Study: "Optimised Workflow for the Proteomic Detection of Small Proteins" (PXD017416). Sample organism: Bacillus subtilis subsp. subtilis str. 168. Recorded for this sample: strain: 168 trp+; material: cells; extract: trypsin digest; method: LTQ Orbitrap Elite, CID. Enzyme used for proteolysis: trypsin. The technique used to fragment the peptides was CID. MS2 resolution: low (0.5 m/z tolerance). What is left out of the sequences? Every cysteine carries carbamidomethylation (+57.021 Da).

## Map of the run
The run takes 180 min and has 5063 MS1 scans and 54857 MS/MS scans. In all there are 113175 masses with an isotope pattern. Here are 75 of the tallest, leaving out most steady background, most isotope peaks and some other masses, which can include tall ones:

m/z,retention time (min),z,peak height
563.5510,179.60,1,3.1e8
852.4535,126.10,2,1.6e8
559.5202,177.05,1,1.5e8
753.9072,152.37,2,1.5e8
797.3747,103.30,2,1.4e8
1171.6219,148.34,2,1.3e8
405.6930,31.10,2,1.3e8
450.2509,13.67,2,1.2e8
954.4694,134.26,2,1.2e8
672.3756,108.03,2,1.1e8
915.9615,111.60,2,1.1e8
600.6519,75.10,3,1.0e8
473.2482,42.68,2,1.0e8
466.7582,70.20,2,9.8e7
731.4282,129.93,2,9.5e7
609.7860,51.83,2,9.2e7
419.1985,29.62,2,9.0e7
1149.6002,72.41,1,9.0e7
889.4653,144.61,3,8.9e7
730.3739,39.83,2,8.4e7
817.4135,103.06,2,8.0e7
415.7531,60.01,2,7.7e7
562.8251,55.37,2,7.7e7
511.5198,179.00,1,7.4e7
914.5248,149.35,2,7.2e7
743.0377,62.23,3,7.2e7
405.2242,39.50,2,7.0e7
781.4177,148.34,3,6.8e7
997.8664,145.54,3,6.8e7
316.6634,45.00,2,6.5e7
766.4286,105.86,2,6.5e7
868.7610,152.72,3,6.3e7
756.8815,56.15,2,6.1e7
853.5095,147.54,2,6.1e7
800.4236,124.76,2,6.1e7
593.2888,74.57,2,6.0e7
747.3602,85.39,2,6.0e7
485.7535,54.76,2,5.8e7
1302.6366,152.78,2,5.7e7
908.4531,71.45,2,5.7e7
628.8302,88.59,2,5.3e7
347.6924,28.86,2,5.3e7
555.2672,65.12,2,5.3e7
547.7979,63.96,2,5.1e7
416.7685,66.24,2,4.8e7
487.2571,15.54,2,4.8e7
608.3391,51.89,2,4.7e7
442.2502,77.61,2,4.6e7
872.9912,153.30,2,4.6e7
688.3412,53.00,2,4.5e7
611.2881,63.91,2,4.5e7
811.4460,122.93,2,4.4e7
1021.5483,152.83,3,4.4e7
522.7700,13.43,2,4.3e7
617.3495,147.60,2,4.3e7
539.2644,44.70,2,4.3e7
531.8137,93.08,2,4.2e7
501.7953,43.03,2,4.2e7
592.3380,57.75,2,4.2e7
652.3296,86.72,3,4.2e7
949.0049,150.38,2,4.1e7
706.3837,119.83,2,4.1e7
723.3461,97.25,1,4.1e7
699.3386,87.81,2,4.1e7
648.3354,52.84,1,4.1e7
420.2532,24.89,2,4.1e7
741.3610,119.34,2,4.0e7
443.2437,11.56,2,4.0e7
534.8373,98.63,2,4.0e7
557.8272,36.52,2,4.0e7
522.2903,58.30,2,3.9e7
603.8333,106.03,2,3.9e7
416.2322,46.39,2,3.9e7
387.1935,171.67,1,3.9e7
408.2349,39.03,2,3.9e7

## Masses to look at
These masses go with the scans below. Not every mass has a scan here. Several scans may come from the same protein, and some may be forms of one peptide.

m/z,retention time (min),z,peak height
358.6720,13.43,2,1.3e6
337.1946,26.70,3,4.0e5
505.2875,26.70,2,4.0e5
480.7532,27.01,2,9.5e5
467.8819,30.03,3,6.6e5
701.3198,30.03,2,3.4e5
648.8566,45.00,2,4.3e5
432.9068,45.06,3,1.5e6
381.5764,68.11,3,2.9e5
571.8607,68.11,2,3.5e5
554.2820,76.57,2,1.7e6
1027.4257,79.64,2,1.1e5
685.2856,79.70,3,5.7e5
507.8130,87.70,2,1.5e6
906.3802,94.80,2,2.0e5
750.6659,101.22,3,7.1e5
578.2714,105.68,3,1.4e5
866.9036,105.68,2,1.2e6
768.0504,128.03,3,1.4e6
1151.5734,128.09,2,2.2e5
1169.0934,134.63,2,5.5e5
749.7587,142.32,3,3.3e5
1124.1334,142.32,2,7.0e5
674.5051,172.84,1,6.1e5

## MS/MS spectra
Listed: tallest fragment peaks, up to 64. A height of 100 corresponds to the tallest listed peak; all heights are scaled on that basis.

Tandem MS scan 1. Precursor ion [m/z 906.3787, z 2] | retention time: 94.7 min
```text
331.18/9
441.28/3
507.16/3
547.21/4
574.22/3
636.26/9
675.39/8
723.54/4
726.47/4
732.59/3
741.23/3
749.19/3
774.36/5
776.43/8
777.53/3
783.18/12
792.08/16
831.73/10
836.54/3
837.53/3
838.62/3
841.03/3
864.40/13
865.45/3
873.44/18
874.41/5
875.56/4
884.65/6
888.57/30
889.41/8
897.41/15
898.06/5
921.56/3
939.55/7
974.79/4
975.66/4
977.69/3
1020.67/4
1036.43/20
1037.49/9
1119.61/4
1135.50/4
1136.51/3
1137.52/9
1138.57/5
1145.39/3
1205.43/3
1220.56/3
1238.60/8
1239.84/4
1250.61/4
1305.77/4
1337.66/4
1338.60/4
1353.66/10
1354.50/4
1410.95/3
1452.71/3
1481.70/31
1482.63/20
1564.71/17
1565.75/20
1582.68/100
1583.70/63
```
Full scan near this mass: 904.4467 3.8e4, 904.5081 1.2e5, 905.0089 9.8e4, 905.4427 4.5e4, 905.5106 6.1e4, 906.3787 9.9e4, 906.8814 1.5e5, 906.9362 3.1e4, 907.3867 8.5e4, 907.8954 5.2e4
Matched peaks: y3 (331.18), y6 (574.22), y7 (675.39), y8 (776.43), y9 (939.55), b5 (726.47), b6 (873.44), b7 (1036.43), b8 (1137.52), b9 (1238.60), b10 (1353.66), b12 (1481.70), b13 (1582.68), b13^2 (792.08), y5-H2O (441.28), y9-H2O (921.56), b8-H2O (1119.61), b9-H2O (1220.56), b13-H2O (1564.71), p-H2O^2 (897.41), y8 M+1 (777.53), b6 M+1 (874.41), b7 M+1 (1037.49), b8 M+1 (1138.57), b10 M+1 (1354.50), b12 M+1 (1482.63), b13 M+1 (1583.70)
Sequence: YYDHFFYTTDGATPN [99%]
Source protein: Putative adenine deaminase YerA (yerA, O34909)

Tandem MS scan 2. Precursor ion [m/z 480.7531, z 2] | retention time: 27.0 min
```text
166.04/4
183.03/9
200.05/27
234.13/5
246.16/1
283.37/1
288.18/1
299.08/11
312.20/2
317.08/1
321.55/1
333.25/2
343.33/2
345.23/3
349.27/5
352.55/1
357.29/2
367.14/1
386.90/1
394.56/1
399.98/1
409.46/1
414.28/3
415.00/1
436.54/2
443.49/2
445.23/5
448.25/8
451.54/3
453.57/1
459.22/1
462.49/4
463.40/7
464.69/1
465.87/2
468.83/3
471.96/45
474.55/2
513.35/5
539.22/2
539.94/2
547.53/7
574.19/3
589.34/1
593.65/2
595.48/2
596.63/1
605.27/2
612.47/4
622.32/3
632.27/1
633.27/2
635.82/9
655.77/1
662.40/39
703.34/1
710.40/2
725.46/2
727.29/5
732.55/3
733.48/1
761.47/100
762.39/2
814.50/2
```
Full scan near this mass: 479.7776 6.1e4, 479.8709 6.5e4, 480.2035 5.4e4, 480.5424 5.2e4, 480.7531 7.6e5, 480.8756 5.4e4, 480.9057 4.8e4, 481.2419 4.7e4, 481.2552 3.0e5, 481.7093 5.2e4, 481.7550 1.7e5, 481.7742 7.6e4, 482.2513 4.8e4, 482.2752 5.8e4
Matched peaks: y2 (234.13), y3 (349.27), y4 (448.25), y5 (547.53), y6 (662.40), y7 (761.47), b2 (200.05), b3 (299.08), b4 (414.28), b5 (513.35), b6 (612.47), b7 (727.29), b2-NH3 (183.03), p-H2O^2 (471.96), y7 M+1 (762.39)
Sequence: AQVDVVDSK [99%]
Source protein: Putative adenine deaminase YerA (yerA, O34909)

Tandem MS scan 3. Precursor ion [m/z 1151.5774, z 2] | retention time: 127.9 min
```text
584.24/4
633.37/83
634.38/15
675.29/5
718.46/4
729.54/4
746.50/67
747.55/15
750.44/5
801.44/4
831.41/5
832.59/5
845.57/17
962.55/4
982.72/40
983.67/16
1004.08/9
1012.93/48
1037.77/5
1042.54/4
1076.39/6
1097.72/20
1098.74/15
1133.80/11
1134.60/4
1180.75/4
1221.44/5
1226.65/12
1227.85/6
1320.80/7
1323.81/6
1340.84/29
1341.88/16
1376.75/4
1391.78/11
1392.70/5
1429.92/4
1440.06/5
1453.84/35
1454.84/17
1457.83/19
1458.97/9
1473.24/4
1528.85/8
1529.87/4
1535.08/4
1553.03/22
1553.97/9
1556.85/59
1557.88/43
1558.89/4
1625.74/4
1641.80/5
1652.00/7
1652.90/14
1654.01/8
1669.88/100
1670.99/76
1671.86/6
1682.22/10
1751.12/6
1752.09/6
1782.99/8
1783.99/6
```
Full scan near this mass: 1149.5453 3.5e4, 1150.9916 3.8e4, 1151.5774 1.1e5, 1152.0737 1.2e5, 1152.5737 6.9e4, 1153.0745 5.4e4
Matched peaks: y5 (633.37), y6 (746.50), y7 (845.57), y8 (982.72), y9 (1097.72), y10 (1226.65), y11 (1340.84), y12 (1453.84), y13 (1553.03), y14 (1682.22), y15 (1782.99), y17^2 (1012.93), b6 (750.44), b8 (962.55), b11 (1320.80), b12 (1457.83), b13 (1556.85), b14 (1669.88), y11-NH3 (1323.81), y13-H2O (1535.08), b7-H2O (831.41), b14-H2O (1652.00), b14-NH3 (1652.90), a13 (1528.85), y5 M+1 (634.38), y6 M+1 (747.55), y8 M+1 (983.67), y9 M+1 (1098.74), y11 M+1 (1341.88), y12 M+1 (1454.84), b12 M+1 (1458.97), y13 M+1 (1553.97), b13 M+1 (1557.88), b14-NH3 M+1 (1654.01), b14 M+1 (1670.99), y15 M+1 (1783.99)
Sequence: YDLQTEVLNEDHVLPFDVR [90%]
Source protein: Putative adenine deaminase YerA (yerA, O34909)

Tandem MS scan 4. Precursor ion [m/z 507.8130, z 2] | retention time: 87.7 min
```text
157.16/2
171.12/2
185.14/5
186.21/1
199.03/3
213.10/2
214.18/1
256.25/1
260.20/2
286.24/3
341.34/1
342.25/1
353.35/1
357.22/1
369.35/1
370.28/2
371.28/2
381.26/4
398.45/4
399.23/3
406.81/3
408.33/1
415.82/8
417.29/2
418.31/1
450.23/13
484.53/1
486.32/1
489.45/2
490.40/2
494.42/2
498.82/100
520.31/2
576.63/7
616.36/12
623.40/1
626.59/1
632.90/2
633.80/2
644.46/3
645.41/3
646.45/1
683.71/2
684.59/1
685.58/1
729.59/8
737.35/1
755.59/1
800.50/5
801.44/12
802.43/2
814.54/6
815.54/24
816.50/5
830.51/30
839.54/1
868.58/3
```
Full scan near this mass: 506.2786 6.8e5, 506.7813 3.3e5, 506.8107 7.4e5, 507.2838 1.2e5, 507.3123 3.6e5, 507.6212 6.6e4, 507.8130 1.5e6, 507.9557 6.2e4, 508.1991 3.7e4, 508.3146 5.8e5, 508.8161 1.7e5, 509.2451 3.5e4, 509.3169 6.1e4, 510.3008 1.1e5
Matched peaks: y2 (260.20), y5 (616.36), y6 (729.59), y7 (830.51), y7^2 (415.82), b2 (185.14), b3 (286.24), b4 (399.23), b8 (868.58), b4-H2O (381.26), b5-H2O (494.42), a2 (157.16), p-H2O^2 (498.82)
Sequence: ALTILNELK [99%]
Source protein: Putative adenine deaminase YerA (yerA, O34909)

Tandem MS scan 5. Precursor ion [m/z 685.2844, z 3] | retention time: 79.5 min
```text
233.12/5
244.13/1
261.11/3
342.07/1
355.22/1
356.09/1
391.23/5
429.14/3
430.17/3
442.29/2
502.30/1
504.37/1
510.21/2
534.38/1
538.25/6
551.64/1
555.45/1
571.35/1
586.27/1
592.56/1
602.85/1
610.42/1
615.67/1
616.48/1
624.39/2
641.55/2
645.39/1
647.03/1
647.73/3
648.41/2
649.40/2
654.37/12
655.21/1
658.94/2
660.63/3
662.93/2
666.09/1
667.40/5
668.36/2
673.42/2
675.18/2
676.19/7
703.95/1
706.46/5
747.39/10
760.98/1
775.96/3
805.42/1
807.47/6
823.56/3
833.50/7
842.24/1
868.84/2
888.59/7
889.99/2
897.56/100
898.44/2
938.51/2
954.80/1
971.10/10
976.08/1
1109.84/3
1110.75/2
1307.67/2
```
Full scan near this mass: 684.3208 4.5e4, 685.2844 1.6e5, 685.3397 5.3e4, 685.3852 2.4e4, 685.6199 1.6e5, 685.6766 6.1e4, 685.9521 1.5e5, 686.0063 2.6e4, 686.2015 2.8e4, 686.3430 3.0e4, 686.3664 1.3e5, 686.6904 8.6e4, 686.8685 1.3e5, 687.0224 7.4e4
Matched peaks: y6 (706.46), y7 (807.47), y8 (938.51), y13^2 (775.96), y14^2 (833.50), y15^2 (868.84), y16^2 (897.56), y17^2 (971.10), y17^3 (647.73), b2 (261.11), a2 (233.12)
Sequence: LFGADCDHEAMTGDEVMR [99%]
Source protein: Putative adenine deaminase YerA (yerA, O34909)

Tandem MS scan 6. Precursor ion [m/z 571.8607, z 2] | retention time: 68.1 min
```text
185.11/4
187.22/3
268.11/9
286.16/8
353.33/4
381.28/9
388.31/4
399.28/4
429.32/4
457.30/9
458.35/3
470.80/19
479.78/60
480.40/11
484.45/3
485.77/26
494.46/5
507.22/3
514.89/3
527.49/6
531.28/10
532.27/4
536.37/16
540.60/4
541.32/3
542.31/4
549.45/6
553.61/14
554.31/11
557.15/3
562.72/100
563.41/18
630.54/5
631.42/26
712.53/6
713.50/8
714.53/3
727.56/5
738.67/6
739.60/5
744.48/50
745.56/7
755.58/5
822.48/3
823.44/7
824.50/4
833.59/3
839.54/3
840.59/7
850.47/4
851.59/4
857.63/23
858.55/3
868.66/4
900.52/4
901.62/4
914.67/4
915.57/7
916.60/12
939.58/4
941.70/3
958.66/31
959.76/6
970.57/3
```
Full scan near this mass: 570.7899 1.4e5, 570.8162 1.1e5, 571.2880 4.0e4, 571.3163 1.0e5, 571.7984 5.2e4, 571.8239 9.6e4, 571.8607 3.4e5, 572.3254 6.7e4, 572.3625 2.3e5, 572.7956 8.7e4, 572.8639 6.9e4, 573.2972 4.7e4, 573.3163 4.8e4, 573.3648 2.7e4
Compared with scan 4, this peptide measures about 128.10 Da heavier. The peaks in common include scan 4's b2, b3, b4 and b8. Moved by the same mass, divided by the ion's charge: scan 4's y2 to 388.31 (y3 here), y5 to 744.48 (y6 here), y6 to 857.63 (y7 here), y7 to 958.66 (y8 here), y7^2 to 479.78 (y8^2 here).
Matched peaks: y3 (388.31), y5 (631.42), y6 (744.48), y7 (857.63), y7^2 (429.32), y8 (958.66), y8^2 (479.78), y9^2 (536.37), b2 (185.11), b3 (286.16), b4 (399.28), b7 (755.58), b8 (868.66), y7-H2O (839.54), y8-NH3 (941.70), y8-H2O^2 (470.80), b3-H2O (268.11), b4-H2O (381.28), b5-H2O (494.46), b8-H2O (850.47), p-H2O^2 (562.72), y6 M+1 (745.56), y7 M+1 (858.55), y8 M+1 (959.76)
Sequence: ALTILNELKK [99%]
Source protein: Putative adenine deaminase YerA (yerA, O34909)

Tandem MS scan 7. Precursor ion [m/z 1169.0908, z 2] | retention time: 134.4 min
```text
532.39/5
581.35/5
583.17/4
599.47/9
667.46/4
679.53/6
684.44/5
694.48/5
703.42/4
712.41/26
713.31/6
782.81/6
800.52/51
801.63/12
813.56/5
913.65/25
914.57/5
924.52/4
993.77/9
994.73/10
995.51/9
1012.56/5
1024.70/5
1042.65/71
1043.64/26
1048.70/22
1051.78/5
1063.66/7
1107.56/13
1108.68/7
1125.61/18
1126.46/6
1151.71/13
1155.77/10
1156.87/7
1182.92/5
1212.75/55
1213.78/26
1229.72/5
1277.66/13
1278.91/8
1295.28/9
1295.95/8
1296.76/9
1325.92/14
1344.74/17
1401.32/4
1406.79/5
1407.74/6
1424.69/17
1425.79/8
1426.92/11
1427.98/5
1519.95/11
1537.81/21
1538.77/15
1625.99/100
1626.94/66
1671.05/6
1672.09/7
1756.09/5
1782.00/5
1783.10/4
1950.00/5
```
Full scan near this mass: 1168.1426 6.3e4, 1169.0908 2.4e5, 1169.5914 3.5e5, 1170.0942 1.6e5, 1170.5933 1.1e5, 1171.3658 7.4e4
Matched peaks: y6 (679.53), y11 (1229.72), y12 (1344.74), y15 (1625.99), y15^2 (813.56), y17 (1782.00), b7 (712.41), b10 (993.77), y11-NH3 (1212.75), b7-H2O (694.48), a7 (684.44), a12 (1151.71), b7 M+1 (713.31), y11-NH3 M+1 (1213.78), y15 M+1 (1626.94), y17 M+1 (1783.10)
Sequence: IALEEGVPAIDAYNMASFNIAK [90%]
Source protein: Putative adenine deaminase YerA (yerA, O34909)

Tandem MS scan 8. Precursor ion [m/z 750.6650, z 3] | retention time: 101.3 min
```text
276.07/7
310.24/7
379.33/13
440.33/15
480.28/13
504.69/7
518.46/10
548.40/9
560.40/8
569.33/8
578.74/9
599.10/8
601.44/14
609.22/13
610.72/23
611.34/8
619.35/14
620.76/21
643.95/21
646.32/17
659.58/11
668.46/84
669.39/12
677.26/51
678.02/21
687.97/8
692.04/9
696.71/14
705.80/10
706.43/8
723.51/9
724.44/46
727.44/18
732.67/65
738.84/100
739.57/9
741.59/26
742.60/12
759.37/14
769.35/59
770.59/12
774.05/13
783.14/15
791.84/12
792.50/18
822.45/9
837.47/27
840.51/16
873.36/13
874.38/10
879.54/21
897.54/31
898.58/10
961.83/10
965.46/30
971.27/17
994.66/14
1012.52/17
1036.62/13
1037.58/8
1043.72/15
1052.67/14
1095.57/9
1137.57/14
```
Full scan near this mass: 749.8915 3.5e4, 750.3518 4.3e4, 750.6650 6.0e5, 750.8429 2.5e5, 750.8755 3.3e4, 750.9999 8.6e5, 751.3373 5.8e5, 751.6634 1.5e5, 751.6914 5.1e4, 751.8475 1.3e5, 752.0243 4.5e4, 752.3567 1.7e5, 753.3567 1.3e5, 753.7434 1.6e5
Compared with scan 1, the neutral mass is about 438.23 Da heavier. The peaks in common include scan 1's b6, b7, b8 and b13^2. Shifted by that mass: scan 1's y3 to 769.35 (y6 here), y6 to 1012.52 (y9 here).
Matched peaks: y2 (310.24), y5 (668.46), y6 (769.35), y7 (840.51), y8 (897.54), y9 (1012.52), b6 (873.36), b7 (1036.62), b8 (1137.57), b8^2 (569.33), b10^2 (677.26), b11^2 (705.80), b12^2 (741.59), b13^2 (791.84), b16^2 (971.27), b17^2 (1052.67), y3-NH3 (440.33), y7-H2O (822.45), y8-H2O (879.54), b8-H2O^2 (560.40), b12-H2O^2 (732.67), y5 M+1 (669.39), y8 M+1 (898.58), b7 M+1 (1037.58)
Sequence: YYDHFFYTTDGATPNFYK [99%]
Source protein: Putative adenine deaminase YerA (yerA, O34909)

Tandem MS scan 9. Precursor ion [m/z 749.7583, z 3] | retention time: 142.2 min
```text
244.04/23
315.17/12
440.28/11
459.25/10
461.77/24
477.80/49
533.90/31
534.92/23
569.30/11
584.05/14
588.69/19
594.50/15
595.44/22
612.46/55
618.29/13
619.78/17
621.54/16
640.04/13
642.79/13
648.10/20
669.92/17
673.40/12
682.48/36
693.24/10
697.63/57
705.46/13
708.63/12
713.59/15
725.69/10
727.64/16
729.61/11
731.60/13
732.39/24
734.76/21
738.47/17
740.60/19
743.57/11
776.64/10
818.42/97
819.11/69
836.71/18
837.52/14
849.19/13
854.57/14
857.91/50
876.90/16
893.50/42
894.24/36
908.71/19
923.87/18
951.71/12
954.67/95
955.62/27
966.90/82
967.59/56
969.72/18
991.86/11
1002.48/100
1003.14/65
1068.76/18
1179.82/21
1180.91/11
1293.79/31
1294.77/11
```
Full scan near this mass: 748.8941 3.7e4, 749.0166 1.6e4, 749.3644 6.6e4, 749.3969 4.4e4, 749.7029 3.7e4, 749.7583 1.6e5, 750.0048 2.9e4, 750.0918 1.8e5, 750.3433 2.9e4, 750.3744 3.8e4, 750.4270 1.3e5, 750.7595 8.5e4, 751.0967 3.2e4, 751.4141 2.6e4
Matched peaks: y7 (743.57), y9 (954.67), y9^2 (477.80), y10 (1068.76), y12^2 (640.04), y13^2 (697.63), y15^2 (818.42), b6 (612.46), b8 (854.57), b9 (969.72), b10^2 (533.90), b11 (1179.82), b12 (1293.79), b6-H2O (594.50), b6-NH3 (595.44), y9 M+1 (955.62), b11 M+1 (1180.91), b12 M+1 (1294.77)
Sequence: LASLNILEDPLNPNPVTVLSK [90%]
Source protein: Putative adenine deaminase YerA (yerA, O34909)

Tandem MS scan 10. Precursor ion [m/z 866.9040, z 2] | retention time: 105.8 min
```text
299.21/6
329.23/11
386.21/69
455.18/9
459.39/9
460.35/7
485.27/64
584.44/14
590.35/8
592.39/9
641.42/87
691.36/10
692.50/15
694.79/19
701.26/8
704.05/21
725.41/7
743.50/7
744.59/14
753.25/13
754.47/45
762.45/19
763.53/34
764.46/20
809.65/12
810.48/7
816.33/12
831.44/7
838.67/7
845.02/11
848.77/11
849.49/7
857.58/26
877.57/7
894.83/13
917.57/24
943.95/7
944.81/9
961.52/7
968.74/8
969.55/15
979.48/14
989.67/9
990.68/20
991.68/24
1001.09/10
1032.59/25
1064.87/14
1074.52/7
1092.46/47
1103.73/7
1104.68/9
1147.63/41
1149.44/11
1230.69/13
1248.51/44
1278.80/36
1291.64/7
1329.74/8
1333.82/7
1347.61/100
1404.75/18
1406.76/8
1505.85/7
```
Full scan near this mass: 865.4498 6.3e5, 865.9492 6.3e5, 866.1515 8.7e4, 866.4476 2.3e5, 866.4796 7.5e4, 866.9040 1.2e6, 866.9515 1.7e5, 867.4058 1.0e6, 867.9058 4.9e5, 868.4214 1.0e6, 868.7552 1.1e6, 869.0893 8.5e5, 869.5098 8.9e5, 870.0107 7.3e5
Matched peaks: y3 (329.23), y4 (386.21), y5 (485.27), y6 (584.44), y7 (641.42), y8 (754.47), y9 (917.57), y9^2 (459.39), y10 (1032.59), y11 (1147.63), y12 (1278.80), y13 (1406.76), y13^2 (704.05), b3 (455.18), b5 (701.26), b6 (816.33), b7 (979.48), b8 (1092.46), b9 (1149.44), b10 (1248.51), b11 (1347.61), b12 (1404.75), b7-H2O (961.52), b8-H2O (1074.52), a2 (299.21)
Sequence: YYQMDDYLGVVGPGR [99%]
Source protein: Putative adenine deaminase YerA (yerA, O34909)

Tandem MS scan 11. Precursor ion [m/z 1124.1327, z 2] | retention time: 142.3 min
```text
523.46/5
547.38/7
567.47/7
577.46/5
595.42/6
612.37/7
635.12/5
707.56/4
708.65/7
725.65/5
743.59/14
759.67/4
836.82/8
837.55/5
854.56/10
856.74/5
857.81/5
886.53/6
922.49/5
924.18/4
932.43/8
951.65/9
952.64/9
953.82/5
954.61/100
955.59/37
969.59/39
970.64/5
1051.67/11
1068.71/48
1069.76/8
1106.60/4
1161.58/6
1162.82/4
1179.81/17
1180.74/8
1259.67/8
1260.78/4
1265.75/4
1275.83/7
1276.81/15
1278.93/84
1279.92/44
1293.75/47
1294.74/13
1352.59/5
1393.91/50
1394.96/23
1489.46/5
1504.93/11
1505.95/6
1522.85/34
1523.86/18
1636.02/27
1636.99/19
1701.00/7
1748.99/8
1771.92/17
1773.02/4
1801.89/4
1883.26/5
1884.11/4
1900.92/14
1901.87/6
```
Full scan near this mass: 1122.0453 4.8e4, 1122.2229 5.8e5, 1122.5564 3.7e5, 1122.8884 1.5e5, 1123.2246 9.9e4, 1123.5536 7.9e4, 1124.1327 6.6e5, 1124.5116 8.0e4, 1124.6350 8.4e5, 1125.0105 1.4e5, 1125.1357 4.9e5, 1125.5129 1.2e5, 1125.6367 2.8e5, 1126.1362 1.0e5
The same neutral mass as scan 9, in a different charge state and at about the same time. Shared peaks include scan 9's b6, b8, b9, b11, b12, y7, y9 and y10.
Matched peaks: y5 (547.38), y7 (743.59), y9 (954.61), y10 (1068.71), y12 (1278.93), y13 (1393.91), y14 (1522.85), y15 (1636.02), y16 (1748.99), b6 (612.37), b8 (854.56), b9 (969.59), b11 (1179.81), b12 (1293.75), b14 (1504.93), b16 (1701.00), y10-NH3 (1051.67), b6-NH3 (595.42), b7-H2O (707.56), b7-NH3 (708.65), b8-NH3 (837.55), b9-H2O (951.65), b12-H2O (1275.83), b12-NH3 (1276.81), b18-H2O (1883.26), a12 (1265.75), y9 M+1 (955.59), b9 M+1 (970.64), y10 M+1 (1069.76), b11 M+1 (1180.74), y12 M+1 (1279.92), b12 M+1 (1294.74), y13 M+1 (1394.96), y14 M+1 (1523.86), y15 M+1 (1636.99)
Sequence: LASLNILEDPLNPNPVTVLSK [99%]
Source protein: Putative adenine deaminase YerA (yerA, O34909)

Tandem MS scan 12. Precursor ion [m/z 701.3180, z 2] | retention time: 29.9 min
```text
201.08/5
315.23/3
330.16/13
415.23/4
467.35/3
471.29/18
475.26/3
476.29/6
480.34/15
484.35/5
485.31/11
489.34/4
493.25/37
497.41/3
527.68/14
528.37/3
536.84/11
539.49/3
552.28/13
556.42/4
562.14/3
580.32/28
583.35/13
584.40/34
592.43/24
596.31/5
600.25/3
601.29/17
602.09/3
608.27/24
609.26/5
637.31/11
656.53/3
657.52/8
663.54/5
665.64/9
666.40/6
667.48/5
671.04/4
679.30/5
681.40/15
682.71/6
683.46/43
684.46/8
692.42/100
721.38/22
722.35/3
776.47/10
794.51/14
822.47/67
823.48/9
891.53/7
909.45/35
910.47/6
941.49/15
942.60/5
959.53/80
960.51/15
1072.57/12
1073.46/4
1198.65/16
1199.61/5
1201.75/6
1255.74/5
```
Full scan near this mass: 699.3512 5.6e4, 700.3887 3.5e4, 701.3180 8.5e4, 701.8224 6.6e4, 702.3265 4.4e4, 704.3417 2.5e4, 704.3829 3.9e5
Matched peaks: y4 (493.25), y5 (608.27), y6 (721.38), y7 (822.47), y8 (959.53), y8^2 (480.34), y9 (1072.57), y9^2 (536.84), y10 (1201.75), y10^2 (601.29), b2 (201.08), b3 (330.16), b5 (580.32), b6 (681.40), b7 (794.51), b8 (909.45), b10 (1198.65), y3-H2O (315.23), y4-H2O (475.26), y4-NH3 (476.29), y8-H2O (941.49), y8-H2O^2 (471.29), y10-H2O^2 (592.43), b7-H2O (776.47), b8-H2O (891.53), a4 (415.23), a5 (552.28), p-H2O^2 (692.42), y5 M+1 (609.26), y6 M+1 (722.35), y7 M+1 (823.48), b8 M+1 (910.47), y8-H2O M+1 (942.60), y8 M+1 (960.51), y9 M+1 (1073.46), b10 M+1 (1199.61)
Sequence: AEEIHTIDCEGK [99%]
Source protein: Putative adenine deaminase YerA (yerA, O34909)

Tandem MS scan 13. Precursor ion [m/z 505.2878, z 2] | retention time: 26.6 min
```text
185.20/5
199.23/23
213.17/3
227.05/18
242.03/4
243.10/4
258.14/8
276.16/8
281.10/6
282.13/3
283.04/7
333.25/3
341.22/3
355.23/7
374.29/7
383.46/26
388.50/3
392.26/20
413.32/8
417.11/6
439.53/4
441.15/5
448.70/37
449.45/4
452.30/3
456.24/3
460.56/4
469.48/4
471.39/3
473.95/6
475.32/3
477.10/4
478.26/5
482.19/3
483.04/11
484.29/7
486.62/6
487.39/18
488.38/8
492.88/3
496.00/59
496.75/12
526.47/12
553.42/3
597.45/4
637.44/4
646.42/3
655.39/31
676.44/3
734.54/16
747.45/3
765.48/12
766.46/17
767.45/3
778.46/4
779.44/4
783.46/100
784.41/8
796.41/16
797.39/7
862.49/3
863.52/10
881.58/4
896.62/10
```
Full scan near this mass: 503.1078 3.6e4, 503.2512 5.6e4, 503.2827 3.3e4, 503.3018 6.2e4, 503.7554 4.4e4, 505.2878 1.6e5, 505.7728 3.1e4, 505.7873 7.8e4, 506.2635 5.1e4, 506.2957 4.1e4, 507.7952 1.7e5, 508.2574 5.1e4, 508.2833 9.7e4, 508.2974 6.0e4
Matched peaks: y2 (276.16), y3 (413.32), y4 (526.47), y5 (655.39), y6 (783.46), y6^2 (392.26), y7 (896.62), y7^2 (448.70), b2 (227.05), b3 (355.23), b5 (597.45), b6 (734.54), b7 (863.52), y2-H2O (258.14), y5-H2O (637.44), y6-H2O (765.48), y6-NH3 (766.46), y6-H2O^2 (383.46), a2 (199.23), p-H2O^2 (496.00), y6-NH3 M+1 (767.45), y6 M+1 (784.41)
Sequence: ILQELHEK [99%]
Source protein: Putative adenine deaminase YerA (yerA, O34909)

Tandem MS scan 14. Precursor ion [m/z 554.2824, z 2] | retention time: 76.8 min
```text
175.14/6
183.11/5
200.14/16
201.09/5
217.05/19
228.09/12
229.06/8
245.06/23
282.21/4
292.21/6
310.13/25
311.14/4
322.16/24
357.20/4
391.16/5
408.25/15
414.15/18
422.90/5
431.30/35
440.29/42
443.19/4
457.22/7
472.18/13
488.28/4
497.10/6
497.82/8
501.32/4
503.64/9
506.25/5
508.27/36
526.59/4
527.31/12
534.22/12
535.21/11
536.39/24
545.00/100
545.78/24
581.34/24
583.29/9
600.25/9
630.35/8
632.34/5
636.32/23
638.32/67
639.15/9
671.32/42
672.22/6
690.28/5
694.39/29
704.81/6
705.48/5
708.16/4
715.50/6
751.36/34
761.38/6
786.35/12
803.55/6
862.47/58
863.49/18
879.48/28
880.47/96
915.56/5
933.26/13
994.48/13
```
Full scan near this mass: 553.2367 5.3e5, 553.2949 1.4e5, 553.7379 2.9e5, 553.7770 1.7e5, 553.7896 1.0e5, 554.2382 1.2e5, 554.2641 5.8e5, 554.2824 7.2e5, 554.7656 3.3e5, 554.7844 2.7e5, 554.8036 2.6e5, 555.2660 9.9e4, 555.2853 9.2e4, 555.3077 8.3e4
Matched peaks: y1 (175.14), y4 (581.34), y5 (694.39), y6 (880.47), b2 (228.09), b3 (414.15), b4 (527.31), b5 (690.28), y4-H2O^2 (282.21), b7-H2O (915.56), a2 (200.14), p-H2O^2 (545.00)
Sequence: NIWIYQDR [85%] or something else [15%]
Source protein: Putative adenine deaminase YerA (yerA, O34909)

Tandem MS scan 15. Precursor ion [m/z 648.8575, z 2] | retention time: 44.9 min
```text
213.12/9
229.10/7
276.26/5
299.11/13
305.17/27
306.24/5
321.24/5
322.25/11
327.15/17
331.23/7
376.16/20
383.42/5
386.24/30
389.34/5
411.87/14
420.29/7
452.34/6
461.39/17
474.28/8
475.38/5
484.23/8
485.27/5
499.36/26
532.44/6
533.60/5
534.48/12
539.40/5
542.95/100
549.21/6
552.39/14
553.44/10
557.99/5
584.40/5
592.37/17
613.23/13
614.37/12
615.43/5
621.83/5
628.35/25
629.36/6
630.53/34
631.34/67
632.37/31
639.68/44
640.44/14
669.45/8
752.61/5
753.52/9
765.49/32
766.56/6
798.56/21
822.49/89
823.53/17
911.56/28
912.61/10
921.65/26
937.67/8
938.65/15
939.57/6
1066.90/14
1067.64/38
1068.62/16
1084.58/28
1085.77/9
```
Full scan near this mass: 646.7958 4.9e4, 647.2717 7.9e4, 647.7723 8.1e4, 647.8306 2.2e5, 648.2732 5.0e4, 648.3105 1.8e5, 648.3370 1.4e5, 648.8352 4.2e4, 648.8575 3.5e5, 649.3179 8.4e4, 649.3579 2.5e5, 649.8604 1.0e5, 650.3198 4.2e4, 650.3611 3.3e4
Matched peaks: y3 (386.24), y4 (499.36), y5 (628.35), y6 (765.49), y6^2 (383.42), y7 (822.49), y7^2 (411.87), y8 (921.65), y8^2 (461.39), y9 (1084.58), y9^2 (542.95), y10^2 (592.37), b2 (213.12), b3 (376.16), b4 (475.38), b5 (532.44), b6 (669.45), b7 (798.56), b8 (911.56), y8-H2O^2 (452.34), p-H2O^2 (639.68), y5 M+1 (629.36), y6 M+1 (766.56), y7 M+1 (823.53), b8 M+1 (912.61), y9 M+1 (1085.77)
Sequence: IVYVGHELPNR [99%]
Source protein: Putative adenine deaminase YerA (yerA, O34909)

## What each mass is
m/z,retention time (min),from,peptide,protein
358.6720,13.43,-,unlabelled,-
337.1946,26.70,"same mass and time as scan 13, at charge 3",ILQELHEK,yerA
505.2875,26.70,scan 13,ILQELHEK,yerA
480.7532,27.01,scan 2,AQVDVVDSK,yerA
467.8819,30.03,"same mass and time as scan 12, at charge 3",AEEIHTIDCEGK,yerA
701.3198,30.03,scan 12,AEEIHTIDCEGK,yerA
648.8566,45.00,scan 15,IVYVGHELPNR,yerA
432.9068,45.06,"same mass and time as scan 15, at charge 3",IVYVGHELPNR,yerA
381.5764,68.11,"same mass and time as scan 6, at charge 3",ALTILNELKK,yerA
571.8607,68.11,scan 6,ALTILNELKK,yerA
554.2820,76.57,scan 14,NIWIYQDR,yerA
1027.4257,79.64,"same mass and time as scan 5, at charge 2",LFGADCDHEAMTGDEVMR,yerA
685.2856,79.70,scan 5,LFGADCDHEAMTGDEVMR,yerA
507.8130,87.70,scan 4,ALTILNELK,yerA
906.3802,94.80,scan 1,YYDHFFYTTDGATPN,yerA
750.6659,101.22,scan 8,YYDHFFYTTDGATPNFYK,yerA
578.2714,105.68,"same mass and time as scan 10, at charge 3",YYQMDDYLGVVGPGR,yerA
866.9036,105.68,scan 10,YYQMDDYLGVVGPGR,yerA
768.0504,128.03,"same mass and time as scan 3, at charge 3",YDLQTEVLNEDHVLPFDVR,yerA
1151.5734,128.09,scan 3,YDLQTEVLNEDHVLPFDVR,yerA
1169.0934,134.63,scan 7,IALEEGVPAIDAYNMASFNIAK,yerA
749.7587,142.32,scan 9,LASLNILEDPLNPNPVTVLSK,yerA
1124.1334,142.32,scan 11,LASLNILEDPLNPNPVTVLSK,yerA
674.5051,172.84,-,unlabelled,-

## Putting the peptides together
- Scans 1, 2, 3, 4, 5, 6, 7, 8, 9, 10, 11, 12, 13, 14 and 15: 14 peptides of Putative adenine deaminase YerA (yerA, O34909). These scans cover residues 15-23, 47-77, 127-136, 147-165, 224-241, 263-270, 274-291 and 301-358 of its 580 residues.